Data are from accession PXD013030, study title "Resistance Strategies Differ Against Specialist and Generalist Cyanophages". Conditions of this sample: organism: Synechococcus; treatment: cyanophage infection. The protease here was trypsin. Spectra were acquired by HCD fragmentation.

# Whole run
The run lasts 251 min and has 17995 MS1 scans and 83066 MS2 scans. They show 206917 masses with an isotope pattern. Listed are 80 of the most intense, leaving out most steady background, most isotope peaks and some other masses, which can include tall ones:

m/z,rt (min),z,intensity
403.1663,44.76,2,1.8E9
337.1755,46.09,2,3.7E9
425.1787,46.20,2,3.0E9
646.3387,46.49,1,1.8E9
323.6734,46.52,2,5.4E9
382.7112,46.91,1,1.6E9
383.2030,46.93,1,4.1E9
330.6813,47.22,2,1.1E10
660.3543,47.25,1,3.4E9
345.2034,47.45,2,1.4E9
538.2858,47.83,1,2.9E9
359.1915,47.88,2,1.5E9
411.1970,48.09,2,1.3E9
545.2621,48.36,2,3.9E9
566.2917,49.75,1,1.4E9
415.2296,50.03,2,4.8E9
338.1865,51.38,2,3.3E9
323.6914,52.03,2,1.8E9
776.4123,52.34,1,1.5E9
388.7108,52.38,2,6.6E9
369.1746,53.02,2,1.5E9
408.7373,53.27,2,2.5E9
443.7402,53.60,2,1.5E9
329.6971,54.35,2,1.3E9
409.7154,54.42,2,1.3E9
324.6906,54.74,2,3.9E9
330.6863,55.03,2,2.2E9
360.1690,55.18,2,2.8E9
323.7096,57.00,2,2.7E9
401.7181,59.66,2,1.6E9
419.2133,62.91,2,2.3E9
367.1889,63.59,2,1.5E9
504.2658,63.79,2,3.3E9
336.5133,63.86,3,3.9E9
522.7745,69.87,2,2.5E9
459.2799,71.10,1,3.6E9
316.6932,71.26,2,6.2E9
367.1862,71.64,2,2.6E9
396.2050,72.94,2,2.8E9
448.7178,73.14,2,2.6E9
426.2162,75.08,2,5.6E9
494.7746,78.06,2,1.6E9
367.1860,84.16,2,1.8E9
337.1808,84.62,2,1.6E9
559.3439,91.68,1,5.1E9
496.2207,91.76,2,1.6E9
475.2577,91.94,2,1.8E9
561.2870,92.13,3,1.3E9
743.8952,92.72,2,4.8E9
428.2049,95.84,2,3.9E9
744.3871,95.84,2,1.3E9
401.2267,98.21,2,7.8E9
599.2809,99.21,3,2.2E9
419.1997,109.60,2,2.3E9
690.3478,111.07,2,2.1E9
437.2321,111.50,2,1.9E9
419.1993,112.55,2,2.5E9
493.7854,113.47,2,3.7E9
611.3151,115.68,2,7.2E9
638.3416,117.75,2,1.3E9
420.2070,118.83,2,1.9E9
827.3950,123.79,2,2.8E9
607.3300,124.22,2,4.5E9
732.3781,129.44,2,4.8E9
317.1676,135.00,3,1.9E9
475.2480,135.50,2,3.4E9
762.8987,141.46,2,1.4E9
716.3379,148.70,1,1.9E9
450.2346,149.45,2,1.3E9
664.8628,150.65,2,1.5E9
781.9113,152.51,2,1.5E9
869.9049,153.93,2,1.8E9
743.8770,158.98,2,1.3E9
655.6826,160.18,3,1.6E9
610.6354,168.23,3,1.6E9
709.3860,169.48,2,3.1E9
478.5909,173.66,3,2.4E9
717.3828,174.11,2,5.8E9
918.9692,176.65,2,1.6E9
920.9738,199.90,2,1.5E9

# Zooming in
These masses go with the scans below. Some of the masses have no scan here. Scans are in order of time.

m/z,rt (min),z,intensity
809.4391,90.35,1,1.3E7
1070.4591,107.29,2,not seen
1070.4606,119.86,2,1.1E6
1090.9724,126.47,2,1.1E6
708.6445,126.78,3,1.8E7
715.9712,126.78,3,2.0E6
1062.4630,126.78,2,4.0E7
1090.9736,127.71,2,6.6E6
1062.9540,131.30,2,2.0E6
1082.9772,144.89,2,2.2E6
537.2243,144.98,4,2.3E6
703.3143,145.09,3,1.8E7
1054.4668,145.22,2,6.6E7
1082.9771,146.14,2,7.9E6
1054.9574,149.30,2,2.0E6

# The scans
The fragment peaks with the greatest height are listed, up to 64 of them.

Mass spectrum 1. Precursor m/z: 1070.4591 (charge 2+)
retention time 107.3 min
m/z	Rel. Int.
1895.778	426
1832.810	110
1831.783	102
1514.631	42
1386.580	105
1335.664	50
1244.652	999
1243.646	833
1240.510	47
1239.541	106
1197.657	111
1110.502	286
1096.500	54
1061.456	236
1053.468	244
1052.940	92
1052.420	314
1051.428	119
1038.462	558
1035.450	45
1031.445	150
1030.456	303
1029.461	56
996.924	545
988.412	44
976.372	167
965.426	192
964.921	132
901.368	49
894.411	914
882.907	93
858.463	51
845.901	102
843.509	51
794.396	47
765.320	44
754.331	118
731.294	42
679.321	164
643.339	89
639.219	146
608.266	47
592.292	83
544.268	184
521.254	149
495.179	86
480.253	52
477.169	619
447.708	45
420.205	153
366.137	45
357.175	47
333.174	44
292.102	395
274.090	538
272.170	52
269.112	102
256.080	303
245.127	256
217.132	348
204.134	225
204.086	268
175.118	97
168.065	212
Match: no peptide assigned

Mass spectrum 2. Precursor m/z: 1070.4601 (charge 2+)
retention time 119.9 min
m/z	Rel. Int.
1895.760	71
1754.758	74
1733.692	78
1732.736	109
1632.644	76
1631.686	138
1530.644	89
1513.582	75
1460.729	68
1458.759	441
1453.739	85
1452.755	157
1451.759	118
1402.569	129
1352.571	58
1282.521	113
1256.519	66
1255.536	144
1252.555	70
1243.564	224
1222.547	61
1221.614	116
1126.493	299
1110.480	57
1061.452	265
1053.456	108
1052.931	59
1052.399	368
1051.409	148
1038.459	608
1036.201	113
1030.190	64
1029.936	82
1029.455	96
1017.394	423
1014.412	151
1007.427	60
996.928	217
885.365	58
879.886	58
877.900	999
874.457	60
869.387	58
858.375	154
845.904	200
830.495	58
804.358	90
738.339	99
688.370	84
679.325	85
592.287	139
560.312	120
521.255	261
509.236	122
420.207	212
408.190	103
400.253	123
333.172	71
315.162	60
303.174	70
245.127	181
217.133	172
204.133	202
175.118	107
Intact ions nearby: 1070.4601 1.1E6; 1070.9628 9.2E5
Match: no reliable match

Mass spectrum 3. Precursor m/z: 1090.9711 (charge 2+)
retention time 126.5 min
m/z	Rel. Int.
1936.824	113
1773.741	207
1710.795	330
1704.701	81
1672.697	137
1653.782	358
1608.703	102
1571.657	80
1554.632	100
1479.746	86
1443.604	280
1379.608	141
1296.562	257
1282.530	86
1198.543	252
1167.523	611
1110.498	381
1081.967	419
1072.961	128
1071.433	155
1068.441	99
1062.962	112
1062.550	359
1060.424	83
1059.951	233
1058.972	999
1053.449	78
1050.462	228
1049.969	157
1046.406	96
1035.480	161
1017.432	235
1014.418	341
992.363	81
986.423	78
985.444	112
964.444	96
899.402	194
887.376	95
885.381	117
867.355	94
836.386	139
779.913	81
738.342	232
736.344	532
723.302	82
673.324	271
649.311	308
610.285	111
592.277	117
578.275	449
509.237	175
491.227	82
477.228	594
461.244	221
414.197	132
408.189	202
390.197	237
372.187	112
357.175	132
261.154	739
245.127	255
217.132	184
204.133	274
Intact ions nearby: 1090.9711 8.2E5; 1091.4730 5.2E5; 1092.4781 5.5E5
Match: FPYTTQM(+15.99)EGPNYSATSEGK(+57.02)
Est. probability: 0.70
Could also be: other, 0.30
Interpreted peaks:
y1	204.13
a2	217.13
b2	245.13
y2	261.15
y3-18	372.19
y3	390.20
b3	408.19
y4	477.23
b4-18	491.23
b4	509.24
y5	578.28
b5-18	592.28
b5	610.29
y6	649.31
y7	736.34
b6	738.34
b7	885.38
y16^2	887.38
y8	899.40
a8	986.42
b8	1014.42
y18^2	1017.43
parent-64^2	1058.97
b9	1071.43
parent-18^2	1081.97
y10	1110.50
y11	1167.52
b11	1282.53
y12	1296.56
y13-64	1379.61
y13	1443.60
y14-17	1554.63
y14	1571.66
y15-64	1608.70
y15	1672.70
b15	1704.70
y16	1773.74
y17	1936.82

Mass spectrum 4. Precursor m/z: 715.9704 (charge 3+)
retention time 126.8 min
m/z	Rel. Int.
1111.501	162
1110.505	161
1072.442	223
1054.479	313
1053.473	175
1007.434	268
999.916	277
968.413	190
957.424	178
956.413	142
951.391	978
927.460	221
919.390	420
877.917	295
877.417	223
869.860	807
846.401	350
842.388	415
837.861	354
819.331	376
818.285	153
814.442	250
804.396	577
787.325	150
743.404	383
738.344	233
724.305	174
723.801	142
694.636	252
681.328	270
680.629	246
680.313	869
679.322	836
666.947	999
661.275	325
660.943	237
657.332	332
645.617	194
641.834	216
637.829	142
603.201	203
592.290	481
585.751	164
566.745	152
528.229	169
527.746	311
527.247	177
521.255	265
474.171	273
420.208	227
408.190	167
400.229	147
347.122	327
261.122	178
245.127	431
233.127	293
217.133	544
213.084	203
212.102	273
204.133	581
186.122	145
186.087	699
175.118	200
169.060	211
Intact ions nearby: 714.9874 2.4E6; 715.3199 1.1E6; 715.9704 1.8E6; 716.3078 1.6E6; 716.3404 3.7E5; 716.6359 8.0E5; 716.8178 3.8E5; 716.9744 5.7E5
Match: FPYTTQM(+15.99)EGPNYSATSEGK + a sodium ion in place of a proton (+21.982 Da) (site open)
Est. probability: 0.90
Could also be: -
Interpreted peaks:
y2-18	186.12
y2	204.13
a2	217.13
b2	245.13
b3	408.19
y4	420.21
y5	521.26
y10^2	527.25
y6	592.29
y18^3	666.95
y7	679.32
parent-64^3	694.64
b6	738.34
y15^2	819.33
y16-64^2	837.86
y8	842.39
y16^2	869.86
y17-64^2	919.39
y17^2	951.39
y9	956.41
y18^2	999.92
y10	1053.47
y11	1110.51
y11 M+1	1111.50

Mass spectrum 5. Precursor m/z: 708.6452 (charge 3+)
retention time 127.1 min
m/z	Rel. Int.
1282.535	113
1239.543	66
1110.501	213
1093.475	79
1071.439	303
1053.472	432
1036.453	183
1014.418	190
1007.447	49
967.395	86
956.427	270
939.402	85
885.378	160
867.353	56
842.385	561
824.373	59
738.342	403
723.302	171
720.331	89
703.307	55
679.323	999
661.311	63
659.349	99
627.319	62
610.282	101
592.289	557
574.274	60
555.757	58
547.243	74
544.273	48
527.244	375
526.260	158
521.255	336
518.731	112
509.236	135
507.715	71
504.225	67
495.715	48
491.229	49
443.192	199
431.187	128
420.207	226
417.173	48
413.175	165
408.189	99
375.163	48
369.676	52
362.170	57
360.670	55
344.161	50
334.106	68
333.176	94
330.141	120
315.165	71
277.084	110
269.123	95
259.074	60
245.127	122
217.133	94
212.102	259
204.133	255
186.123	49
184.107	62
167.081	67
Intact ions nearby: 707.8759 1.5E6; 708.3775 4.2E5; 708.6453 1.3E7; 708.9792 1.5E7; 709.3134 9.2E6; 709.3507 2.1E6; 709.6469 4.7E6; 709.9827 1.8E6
Compared with scan 4, this peptide measures about 21.98 Da lighter. Recurring here: that scan's y5, y6, y7, y8, y9, y10, y10^2 and y11.
Match: FPYTTQM(+15.99)EGPNYSATSEGK
Est. probability: 0.80
Could also be: PFYTTQM(+15.99)EGPNYSATSEGK, 0.15
Interpreted peaks, taking the likeliest candidate:
int. PN-28	184.11
y2-18	186.12
y2	204.13
int. PN	212.10
a2	217.13
b2	245.13
int. M(+15.99)E-18	259.07
int. GPN	269.12
int. M(+15.99)E	277.08
y3-18	315.17
y3	333.18
int. M(+15.99)EG	334.11
int. PYT-18	344.16
int. PYT	362.17
int. PNY	375.16
b3	408.19
y4	420.21
b4-18	491.23
y5-17	504.23
b4	509.24
y10-17^2	518.73
y5	521.26
y10^2	527.24
y11-17^2	547.24
y11^2	555.76
y6-18	574.27
y6	592.29
b5	610.28
y7-18	661.31
y7	679.32
b6-18	720.33
b6	738.34
y8-18	824.37
y8	842.39
b7	885.38
y9-17	939.40
y9	956.43
b9-64	1007.45
b8	1014.42
y10-17	1036.45
y10	1053.47
b9	1071.44
y11-17	1093.48
y11	1110.50
y12	1239.54
b11	1282.54

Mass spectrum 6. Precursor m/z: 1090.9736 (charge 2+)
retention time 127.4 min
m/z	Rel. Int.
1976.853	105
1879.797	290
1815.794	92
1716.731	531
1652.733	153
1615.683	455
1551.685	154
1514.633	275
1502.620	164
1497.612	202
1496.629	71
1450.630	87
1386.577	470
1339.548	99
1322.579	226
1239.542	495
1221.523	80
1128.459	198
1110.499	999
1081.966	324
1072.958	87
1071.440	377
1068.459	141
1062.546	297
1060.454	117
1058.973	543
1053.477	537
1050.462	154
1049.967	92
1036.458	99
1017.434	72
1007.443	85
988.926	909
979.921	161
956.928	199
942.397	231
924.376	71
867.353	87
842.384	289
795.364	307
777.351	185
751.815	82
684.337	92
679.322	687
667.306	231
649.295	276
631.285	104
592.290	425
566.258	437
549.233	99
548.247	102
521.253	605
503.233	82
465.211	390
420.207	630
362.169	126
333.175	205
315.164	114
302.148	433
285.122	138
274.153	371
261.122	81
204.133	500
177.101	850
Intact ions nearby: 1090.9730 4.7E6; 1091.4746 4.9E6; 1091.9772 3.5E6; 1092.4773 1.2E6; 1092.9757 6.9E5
Relative to scan 4, this peptide measures about 35.04 Da heavier. Recurring here: scan 4's y2, y4, y5, y6, y7, y8, y10 and y11.
Match: (+57.02)-FPYTTQM(+15.99)EGPNYSATSEGK
Est. probability: 0.60
Could also be: other, 0.40
Interpreted peaks:
a1	177.10
y2	204.13
int. PY	261.12
a2	274.15
b2	302.15
y3-18	315.16
y3	333.18
int. PYT	362.17
y4	420.21
b3	465.21
y5	521.25
b4-18	548.25
b4	566.26
y6	592.29
b5-18	649.30
b5	667.31
y7	679.32
b6-18	777.35
b6	795.36
y8	842.38
b7	942.40
y18-64^2	956.93
y18-18^2	979.92
y18^2	988.93
b8-64	1007.44
y10-17	1036.46
y10	1053.48
parent-64^2	1058.97
b8	1071.44
parent-18^2	1081.97
y11	1110.50
b9	1128.46
y12-18	1221.52
y12	1239.54
y13-64	1322.58
b11	1339.55
y13	1386.58
y14-64	1450.63
y14-18	1496.63
y14-17	1497.61
b12	1502.62
y14	1514.63
y15-64	1551.69
y15	1615.68
y16-64	1652.73
y16	1716.73
y17-64	1815.79
y17	1879.80
y18	1976.85

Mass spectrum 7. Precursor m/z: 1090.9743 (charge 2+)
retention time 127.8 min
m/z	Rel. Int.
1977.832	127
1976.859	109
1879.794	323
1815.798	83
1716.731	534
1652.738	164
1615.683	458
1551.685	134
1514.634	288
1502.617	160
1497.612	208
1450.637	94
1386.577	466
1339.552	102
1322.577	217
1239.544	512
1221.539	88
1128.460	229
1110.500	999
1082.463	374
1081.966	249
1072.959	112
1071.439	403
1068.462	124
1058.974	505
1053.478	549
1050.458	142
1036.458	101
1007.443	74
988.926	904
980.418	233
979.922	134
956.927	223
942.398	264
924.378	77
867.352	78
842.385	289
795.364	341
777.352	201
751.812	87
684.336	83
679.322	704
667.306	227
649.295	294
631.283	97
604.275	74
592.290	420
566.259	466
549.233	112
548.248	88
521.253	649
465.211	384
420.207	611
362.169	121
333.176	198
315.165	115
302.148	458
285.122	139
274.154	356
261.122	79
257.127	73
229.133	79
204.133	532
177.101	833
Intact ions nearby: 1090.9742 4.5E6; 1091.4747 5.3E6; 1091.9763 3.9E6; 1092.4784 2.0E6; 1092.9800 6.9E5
Relative to scan 4, this peptide measures about 35.04 Da heavier. Shared peaks include that scan's y2, y4, y5, y6, y7, y8, y10 and y11.
Match: (+57.02)-FPYTTQM(+15.99)EGPNYSATSEGK
Est. probability: 0.60
Could also be: other, 0.40
Interpreted peaks:
a1	177.10
y2	204.13
int. PY	261.12
a2	274.15
b2	302.15
y3-18	315.17
y3	333.18
int. PYT	362.17
y4	420.21
b3	465.21
y5	521.25
b4-18	548.25
b4	566.26
y6	592.29
b5-18	649.30
b5	667.31
y7	679.32
b6-18	777.35
b6	795.36
y8	842.39
b7	942.40
y18-64^2	956.93
y18-18^2	979.92
y18-17^2	980.42
y18^2	988.93
b8-64	1007.44
y10-17	1036.46
y10	1053.48
parent-64^2	1058.97
b8	1071.44
parent-18^2	1081.97
parent-17^2	1082.46
y11	1110.50
b9	1128.46
y12-18	1221.54
y12	1239.54
y13-64	1322.58
b11	1339.55
y13	1386.58
y14-64	1450.64
y14-17	1497.61
b12	1502.62
y14	1514.63
y15-64	1551.69
y15	1615.68
y16-64	1652.74
y16	1716.73
y17-64	1815.80
y17	1879.79
y18	1976.86

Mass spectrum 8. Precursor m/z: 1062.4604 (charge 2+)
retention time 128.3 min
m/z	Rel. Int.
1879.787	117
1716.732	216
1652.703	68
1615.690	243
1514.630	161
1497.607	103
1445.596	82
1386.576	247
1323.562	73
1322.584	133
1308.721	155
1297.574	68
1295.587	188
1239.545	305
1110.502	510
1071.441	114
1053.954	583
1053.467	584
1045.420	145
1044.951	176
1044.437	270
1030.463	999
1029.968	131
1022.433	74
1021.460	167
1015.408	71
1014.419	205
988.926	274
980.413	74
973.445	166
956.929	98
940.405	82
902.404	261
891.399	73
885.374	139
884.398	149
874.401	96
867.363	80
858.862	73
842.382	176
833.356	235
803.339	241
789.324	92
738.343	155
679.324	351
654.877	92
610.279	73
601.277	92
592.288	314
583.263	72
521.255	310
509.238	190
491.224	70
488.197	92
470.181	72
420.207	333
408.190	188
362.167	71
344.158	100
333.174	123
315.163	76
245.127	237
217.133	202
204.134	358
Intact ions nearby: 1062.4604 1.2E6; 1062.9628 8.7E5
Against scan 4, this peptide measures about 21.98 Da lighter. Shared peaks include that scan's b6, y2, y4, y5, y6, y7, y8 and y11. Shifted by that mass, divided by the ion's charge: scan 4's y16^2 to 858.86, y17^2 to 940.41, y18^2 to 988.93.
Match: FPYTTQM(+15.99)EGPNYSATSEGK
Est. probability: 0.99
Could also be: -
Interpreted peaks:
y2	204.13
a2	217.13
b2	245.13
y3-18	315.16
y3	333.17
int. PYT-18	344.16
int. PYT	362.17
b3	408.19
y4	420.21
b4-18	491.22
b4	509.24
y5	521.26
y6	592.29
b5	610.28
y7	679.32
b6	738.34
y8	842.38
y16^2	858.86
b7-18	867.36
b7	885.37
y17^2	940.41
y18-64^2	956.93
y18-17^2	980.41
y18^2	988.93
b8	1014.42
parent-64^2	1030.46
parent-17^2	1053.95
b9	1071.44
y11	1110.50
y12	1239.55
y13-64	1322.58
y13	1386.58
b12	1445.60
y14-17	1497.61
y14	1514.63
y15	1615.69
y16	1716.73
y17	1879.79

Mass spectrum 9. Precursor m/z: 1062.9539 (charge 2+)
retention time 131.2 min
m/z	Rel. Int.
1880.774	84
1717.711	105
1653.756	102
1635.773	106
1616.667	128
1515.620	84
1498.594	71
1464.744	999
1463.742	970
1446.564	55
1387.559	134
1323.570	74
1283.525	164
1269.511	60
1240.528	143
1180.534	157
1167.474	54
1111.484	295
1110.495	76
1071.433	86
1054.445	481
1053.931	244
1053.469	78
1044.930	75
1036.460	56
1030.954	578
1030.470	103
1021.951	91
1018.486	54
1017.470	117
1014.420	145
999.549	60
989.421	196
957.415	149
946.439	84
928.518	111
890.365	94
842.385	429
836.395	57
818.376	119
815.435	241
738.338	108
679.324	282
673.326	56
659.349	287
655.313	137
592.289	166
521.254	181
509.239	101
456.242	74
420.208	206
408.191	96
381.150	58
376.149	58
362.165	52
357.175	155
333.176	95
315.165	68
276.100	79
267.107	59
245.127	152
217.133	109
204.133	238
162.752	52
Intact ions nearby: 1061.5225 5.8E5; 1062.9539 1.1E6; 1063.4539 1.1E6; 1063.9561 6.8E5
Against scan 8, the neutral mass is about 0.99 Da heavier. Recurring here: that scan's b9, y2, y3, y4, y5, y6, y7 and y8. Shifted by that mass: that scan's y11 to 1111.48, y12 to 1240.53, y13 to 1387.56, y14 to 1515.62, y15 to 1616.67.
Match: FPYTTQM(+15.99)EGPN(+0.98)YSATSEGK
Est. probability: 0.98
Could also be: -
Interpreted peaks:
y2	204.13
a2	217.13
b2	245.13
int. QM(+15.99)	276.10
y3-18	315.17
y3	333.18
int. PN(+0.98)Y	376.15
b3	408.19
y4	420.21
b4	509.24
y5	521.25
y6	592.29
y7	679.32
b6	738.34
y8	842.39
y9	957.42
y18^2	989.42
b8	1014.42
parent-64^2	1030.95
y10-18	1036.46
parent-17^2	1054.45
b9	1071.43
y11	1111.48
y12	1240.53
b11	1283.53
y13-64	1323.57
y13	1387.56
y14-17	1498.59
y14	1515.62
y15	1616.67
y16	1717.71
y17	1880.77

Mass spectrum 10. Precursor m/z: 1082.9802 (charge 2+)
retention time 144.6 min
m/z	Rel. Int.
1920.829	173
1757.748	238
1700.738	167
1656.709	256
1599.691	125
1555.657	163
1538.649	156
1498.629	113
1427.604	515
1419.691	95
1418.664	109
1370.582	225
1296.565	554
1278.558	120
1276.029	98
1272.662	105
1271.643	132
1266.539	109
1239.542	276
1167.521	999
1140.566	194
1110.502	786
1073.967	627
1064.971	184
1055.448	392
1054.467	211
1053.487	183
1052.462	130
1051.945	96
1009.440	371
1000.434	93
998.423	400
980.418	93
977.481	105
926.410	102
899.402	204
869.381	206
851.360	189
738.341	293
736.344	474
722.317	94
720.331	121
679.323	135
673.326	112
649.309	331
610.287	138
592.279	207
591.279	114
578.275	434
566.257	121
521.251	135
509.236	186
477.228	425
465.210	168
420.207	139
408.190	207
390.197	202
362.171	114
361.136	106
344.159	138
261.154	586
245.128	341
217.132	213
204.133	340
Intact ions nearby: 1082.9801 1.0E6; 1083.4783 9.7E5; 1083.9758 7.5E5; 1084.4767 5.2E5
Relative to scan 8, this peptide measures about 41.04 Da heavier. Shared peaks include scan 8's b2, b3, b4, b5 and b6. Moved by the same mass: scan 8's b8 to 1055.45 (b9 here), y13 to 1427.60, y14 to 1555.66, y15 to 1656.71, y16 to 1757.75.
Match: FPYTTQMEGPNYSATSEGK(+57.02)
Est. probability: 0.70
Could also be: other, 0.30
Interpreted peaks:
y1	204.13
a2	217.13
b2	245.13
y2	261.15
int. PYT-18	344.16
int. PYT	362.17
y3	390.20
b3	408.19
y4	477.23
b4	509.24
y5	578.28
int. PYTTQ	591.28
b5-18	592.28
b5	610.29
y6	649.31
b6-18	720.33
int. PYTTQM	722.32
y7	736.34
b6	738.34
b7	869.38
y8	899.40
b8-18	980.42
b8	998.42
y18-18^2	1000.43
y18^2	1009.44
b9	1055.45
parent-18^2	1073.97
y10	1110.50
y11	1167.52
b11	1266.54
y12-18	1278.56
y12	1296.57
y13	1427.60
b13-18	1498.63
y14-17	1538.65
y14	1555.66
y15	1656.71
y16	1757.75
y17	1920.83

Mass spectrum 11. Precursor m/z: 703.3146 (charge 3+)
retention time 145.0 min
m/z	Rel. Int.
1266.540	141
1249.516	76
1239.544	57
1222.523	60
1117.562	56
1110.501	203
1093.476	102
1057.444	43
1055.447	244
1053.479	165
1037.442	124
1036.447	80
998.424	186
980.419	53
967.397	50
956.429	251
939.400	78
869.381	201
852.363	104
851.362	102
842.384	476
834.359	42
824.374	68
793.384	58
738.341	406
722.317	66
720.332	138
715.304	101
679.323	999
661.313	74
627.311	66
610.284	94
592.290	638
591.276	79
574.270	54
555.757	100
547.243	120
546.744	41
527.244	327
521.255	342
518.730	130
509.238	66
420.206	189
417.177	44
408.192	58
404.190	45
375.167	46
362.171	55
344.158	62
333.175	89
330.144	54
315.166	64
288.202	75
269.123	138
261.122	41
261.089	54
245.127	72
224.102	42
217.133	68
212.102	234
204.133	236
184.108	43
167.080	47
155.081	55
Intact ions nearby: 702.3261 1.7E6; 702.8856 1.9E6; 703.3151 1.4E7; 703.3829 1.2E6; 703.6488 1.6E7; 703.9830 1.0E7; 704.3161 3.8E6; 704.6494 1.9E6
Compared with scan 8, the neutral mass is about 15.98 Da lighter. The peaks in common include scan 8's y3, y4, y5, y6, y7, y8, y11 and y12. Shifted by that mass: scan 8's b7 to 869.38, b8 to 998.42, b9 to 1055.45.
Match: FPYTTQMEGPNYSATSEGK
Est. probability: 0.95
Could also be: -
Interpreted peaks:
int. GP	155.08
int. PN-28	184.11
y2	204.13
int. PN	212.10
a2	217.13
b2	245.13
int. ME	261.09
int. PY	261.12
int. GPN	269.12
y3-18	315.17
y3	333.18
int. PYT-18	344.16
int. PYT	362.17
int. PNY	375.17
b3	408.19
y4	420.21
b4	509.24
y10-17^2	518.73
y5	521.26
y10^2	527.24
y11-18^2	546.74
y11-17^2	547.24
y11^2	555.76
int. PYTTQ	591.28
y6	592.29
b5	610.28
y7-18	661.31
y7	679.32
b6-18	720.33
int. PYTTQM	722.32
b6	738.34
y8-18	824.37
y8	842.38
b7-17	852.36
b7	869.38
y9-17	939.40
y9	956.43
b8-18	980.42
b8	998.42
y10-17	1036.45
b9-18	1037.44
y10	1053.48
b9	1055.45
y11-17	1093.48
y11	1110.50
y12-17	1222.52
y12	1239.54
b11-17	1249.52
b11	1266.54

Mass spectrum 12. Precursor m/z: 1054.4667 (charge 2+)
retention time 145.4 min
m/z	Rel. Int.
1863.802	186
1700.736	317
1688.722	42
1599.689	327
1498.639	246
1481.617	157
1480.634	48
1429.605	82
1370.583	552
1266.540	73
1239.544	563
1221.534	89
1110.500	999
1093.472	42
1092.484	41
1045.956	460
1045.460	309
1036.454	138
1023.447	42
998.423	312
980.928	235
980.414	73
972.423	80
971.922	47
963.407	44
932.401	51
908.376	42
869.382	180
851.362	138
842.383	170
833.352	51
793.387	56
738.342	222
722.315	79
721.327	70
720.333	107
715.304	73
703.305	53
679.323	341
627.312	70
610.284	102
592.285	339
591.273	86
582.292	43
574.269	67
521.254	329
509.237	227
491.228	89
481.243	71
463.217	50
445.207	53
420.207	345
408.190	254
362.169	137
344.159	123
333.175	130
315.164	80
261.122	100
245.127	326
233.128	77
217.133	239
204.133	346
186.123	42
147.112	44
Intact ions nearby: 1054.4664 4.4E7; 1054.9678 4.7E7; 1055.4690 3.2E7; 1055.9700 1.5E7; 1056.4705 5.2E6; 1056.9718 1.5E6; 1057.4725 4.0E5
The same neutral mass as scan 11, at another charge and at about the same time. Shared peaks include that scan's y3, y4, y5, y6, y7, y8, y11 and y12.
Match: FPYTTQMEGPNYSATSEGK
Est. probability: 0.99
Could also be: -
Interpreted peaks:
y1	147.11
y2-18	186.12
y2	204.13
a2	217.13
int. PY-28	233.13
b2	245.13
int. PY	261.12
y3-18	315.16
y3	333.18
int. PYT-18	344.16
int. PYT	362.17
b3	408.19
y4	420.21
int. PYTT	463.22
a4	481.24
b4-18	491.23
b4	509.24
y5	521.25
a5	582.29
int. PYTTQ	591.27
y6	592.29
b5	610.28
y7	679.32
b6-18	720.33
int. PYTTQM	722.32
b6	738.34
y8	842.38
b7	869.38
y17^2	932.40
y18-18^2	971.92
y18-17^2	972.42
b8-18	980.41
y18^2	980.93
b8	998.42
y10-17	1036.45
parent-18^2	1045.46
parent-17^2	1045.96
y11-18	1092.48
y11-17	1093.47
y11	1110.50
y12-18	1221.53
y12	1239.54
b11	1266.54
y13	1370.58
b12	1429.61
y14-18	1480.63
y14-17	1481.62
y14	1498.64
y15	1599.69
b15	1688.72
y16	1700.74
y17	1863.80

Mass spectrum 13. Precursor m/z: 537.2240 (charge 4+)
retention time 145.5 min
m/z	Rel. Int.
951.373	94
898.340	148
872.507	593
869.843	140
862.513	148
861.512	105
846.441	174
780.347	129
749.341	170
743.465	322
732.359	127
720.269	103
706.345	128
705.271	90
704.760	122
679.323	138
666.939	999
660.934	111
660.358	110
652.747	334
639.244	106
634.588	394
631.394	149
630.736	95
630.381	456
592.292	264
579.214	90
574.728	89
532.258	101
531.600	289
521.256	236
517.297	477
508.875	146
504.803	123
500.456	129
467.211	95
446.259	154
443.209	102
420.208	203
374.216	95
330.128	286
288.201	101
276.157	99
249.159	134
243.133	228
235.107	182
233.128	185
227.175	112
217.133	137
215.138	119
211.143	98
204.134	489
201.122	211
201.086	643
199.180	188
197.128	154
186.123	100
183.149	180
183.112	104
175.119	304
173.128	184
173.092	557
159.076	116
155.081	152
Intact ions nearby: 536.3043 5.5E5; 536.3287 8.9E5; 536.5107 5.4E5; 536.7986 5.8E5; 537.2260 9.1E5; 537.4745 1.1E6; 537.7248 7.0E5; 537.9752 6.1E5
Compared with scan 11, this peptide measures about 37.94 Da heavier. Shared peaks include that scan's y2, y4, y5, y6 and y7.
Match: FPYTTQMEGPNYSATSEGK, carrying a calcium ion in place of two protons (+37.947 Da) at an undetermined site
Est. probability: 0.90
Could also be: -
Interpreted peaks:
y2-18	186.12
y2	204.13
a2	217.13
y4	420.21
y18^4	500.46
y5	521.26
y6	592.29
y12-17^2	630.74
y12^2	639.24
y7	679.32
y13^2	704.76
y16^2	869.84
y17^2	951.37

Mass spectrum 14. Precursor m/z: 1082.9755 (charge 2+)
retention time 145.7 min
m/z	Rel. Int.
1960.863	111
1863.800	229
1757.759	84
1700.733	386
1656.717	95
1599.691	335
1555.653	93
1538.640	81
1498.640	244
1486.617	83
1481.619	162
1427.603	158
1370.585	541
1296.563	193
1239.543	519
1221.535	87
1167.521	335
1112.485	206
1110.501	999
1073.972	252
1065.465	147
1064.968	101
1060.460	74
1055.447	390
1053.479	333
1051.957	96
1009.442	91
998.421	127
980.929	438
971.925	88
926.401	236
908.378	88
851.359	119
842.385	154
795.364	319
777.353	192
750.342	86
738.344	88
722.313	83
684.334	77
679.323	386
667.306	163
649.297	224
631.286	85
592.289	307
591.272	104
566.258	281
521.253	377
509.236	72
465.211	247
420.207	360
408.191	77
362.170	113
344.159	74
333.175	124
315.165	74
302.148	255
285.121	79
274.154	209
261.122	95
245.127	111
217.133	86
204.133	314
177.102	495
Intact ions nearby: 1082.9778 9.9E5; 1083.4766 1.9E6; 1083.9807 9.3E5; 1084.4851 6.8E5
Relative to scan 11, this peptide measures about 57.01 Da heavier. Recurring here: scan 11's y4, y5, y6, y7, y8, y10, y11 and y12. Moved by the same mass: that scan's b2 to 302.15, b3 to 465.21, b4 to 566.26, b5 to 667.31, b6 to 795.36.
Match: (+57.02)-FPYTTQMEGPNYSATSEGK
Est. probability: 0.70
Could also be: other, 0.30
Interpreted peaks:
a1	177.10
y2	204.13
int. PY	261.12
a2	274.15
b2	302.15
y3-18	315.17
y3	333.18
int. PYT-18	344.16
int. PYT	362.17
y4	420.21
b3	465.21
y5	521.25
b4	566.26
int. PYTTQ	591.27
y6	592.29
b5-18	649.30
b5	667.31
y7	679.32
int. PYTTQM	722.31
b6-18	777.35
b6	795.36
y8	842.39
b7	926.40
y18-18^2	971.93
y18^2	980.93
y10	1053.48
b8	1055.45
parent-18^2	1073.97
y11	1110.50
y12-18	1221.54
y12	1239.54
y13	1370.59
y14-17	1481.62
b12	1486.62
y14	1498.64
b13-18	1555.65
y15	1599.69
y16	1700.73
y17	1863.80
y18	1960.86

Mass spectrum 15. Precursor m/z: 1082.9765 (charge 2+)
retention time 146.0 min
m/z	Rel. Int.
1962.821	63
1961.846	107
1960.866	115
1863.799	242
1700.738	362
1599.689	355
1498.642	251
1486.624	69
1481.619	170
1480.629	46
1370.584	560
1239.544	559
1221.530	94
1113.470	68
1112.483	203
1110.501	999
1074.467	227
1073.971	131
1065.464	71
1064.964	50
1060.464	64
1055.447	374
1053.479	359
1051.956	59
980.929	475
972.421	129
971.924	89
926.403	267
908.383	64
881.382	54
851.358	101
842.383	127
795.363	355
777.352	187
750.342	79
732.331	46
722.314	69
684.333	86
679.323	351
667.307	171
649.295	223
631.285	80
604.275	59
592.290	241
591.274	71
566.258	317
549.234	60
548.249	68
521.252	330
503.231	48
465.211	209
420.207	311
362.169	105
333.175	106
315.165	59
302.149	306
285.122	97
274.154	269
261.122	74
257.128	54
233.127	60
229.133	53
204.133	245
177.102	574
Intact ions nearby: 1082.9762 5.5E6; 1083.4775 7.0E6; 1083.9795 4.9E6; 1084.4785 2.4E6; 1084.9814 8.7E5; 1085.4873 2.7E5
Against scan 11, the neutral mass is about 57.02 Da heavier. The peaks in common include scan 11's y4, y5, y6, y7, y8, y10, y11 and y12. Shifted by that mass: that scan's b2 to 302.15, b3 to 465.21, b4 to 566.26, b5 to 667.31, b6 to 795.36.
Match: (+57.02)-FPYTTQMEGPNYSATSEGK
Est. probability: 0.70
Could also be: other, 0.30
Interpreted peaks:
a1	177.10
y2	204.13
int. PY-28	233.13
int. PY	261.12
a2	274.15
b2	302.15
y3-18	315.17
y3	333.18
int. PYT	362.17
y4	420.21
b3	465.21
y5	521.25
b4-18	548.25
b4	566.26
int. PYTTQ	591.27
y6	592.29
b5-18	649.30
b5	667.31
y7	679.32
int. PYTTQM	722.31
b6-18	777.35
b6	795.36
y8	842.38
b7	926.40
y18-18^2	971.92
y18-17^2	972.42
y18^2	980.93
y10	1053.48
b8	1055.45
parent-18^2	1073.97
parent-17^2	1074.47
y11	1110.50
y12-18	1221.53
y12	1239.54
y13	1370.58
y14-18	1480.63
y14-17	1481.62
b12	1486.62
y14	1498.64
y15	1599.69
y16	1700.74
y17	1863.80
y18	1960.87

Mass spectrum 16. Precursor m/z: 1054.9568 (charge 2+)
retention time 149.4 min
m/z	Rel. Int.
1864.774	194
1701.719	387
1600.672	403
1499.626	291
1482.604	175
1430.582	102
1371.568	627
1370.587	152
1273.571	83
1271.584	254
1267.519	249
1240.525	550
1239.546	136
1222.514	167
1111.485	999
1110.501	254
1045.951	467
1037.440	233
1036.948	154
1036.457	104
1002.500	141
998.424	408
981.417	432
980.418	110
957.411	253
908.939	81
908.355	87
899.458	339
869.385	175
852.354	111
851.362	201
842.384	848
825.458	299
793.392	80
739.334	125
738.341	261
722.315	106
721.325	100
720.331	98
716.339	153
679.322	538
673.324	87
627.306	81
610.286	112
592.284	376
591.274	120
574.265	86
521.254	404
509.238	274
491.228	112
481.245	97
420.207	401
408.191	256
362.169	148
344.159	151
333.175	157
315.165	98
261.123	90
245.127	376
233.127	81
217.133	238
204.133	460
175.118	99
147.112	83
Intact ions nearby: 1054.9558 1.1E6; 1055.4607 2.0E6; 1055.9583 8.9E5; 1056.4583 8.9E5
Against scan 11, the neutral mass is about 0.98 Da heavier. Recurring here: that scan's b7, b8, y2, y3, y4, y5, y7 and y8. Shifted by that mass: that scan's b11 to 1267.52, y9 to 957.41, y11 to 1111.49, y12 to 1240.53.
Match: FPYTTQMEGPN(+0.98)YSATSEGK
Est. probability: 0.99
Could also be: -
Interpreted peaks:
y1	147.11
y2	204.13
a2	217.13
int. PY-28	233.13
b2	245.13
int. PY	261.12
y3-18	315.17
y3	333.18
int. PYT-18	344.16
int. PYT	362.17
b3	408.19
y4	420.21
a4	481.25
b4-18	491.23
b4	509.24
y5	521.25
int. PYTTQ	591.27
b5	610.29
y7	679.32
b6-18	720.33
int. PYTTQM	722.32
b6	738.34
y8	842.38
y16^2	851.36
b7-17	852.35
b7	869.39
y9	957.41
b8-18	980.42
y18^2	981.42
b8	998.42
y10-18	1036.46
b9-18	1037.44
parent-18^2	1045.95
y11	1111.49
y12-18	1222.51
y12	1240.53
b11	1267.52
y13	1371.57
b12	1430.58
y14-17	1482.60
y14	1499.63
y15	1600.67
y16	1701.72
y17	1864.77

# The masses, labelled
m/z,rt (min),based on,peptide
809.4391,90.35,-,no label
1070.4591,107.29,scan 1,no label
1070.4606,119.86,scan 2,no label
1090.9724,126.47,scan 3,FPYTTQM(+15.99)EGPNYSATSEGK(+57.02) (uncertain)
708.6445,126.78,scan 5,FPYTTQM(+15.99)EGPNYSATSEGK (uncertain)
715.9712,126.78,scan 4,"FPYTTQM(+15.99)EGPNYSATSEGK and a sodium ion in place of a proton (+21.982 Da), position not fixed by the fragments"
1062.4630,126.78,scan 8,FPYTTQM(+15.99)EGPNYSATSEGK
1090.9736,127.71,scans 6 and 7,(+57.02)-FPYTTQM(+15.99)EGPNYSATSEGK (uncertain)
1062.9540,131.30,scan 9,FPYTTQM(+15.99)EGPN(+0.98)YSATSEGK
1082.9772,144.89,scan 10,FPYTTQMEGPNYSATSEGK(+57.02) (uncertain)
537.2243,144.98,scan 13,"FPYTTQMEGPNYSATSEGK plus a calcium ion in place of two protons (+37.947 Da), site not determined"
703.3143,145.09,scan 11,FPYTTQMEGPNYSATSEGK
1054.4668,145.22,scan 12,FPYTTQMEGPNYSATSEGK
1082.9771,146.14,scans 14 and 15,(+57.02)-FPYTTQMEGPNYSATSEGK (uncertain)
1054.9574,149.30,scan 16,FPYTTQMEGPN(+0.98)YSATSEGK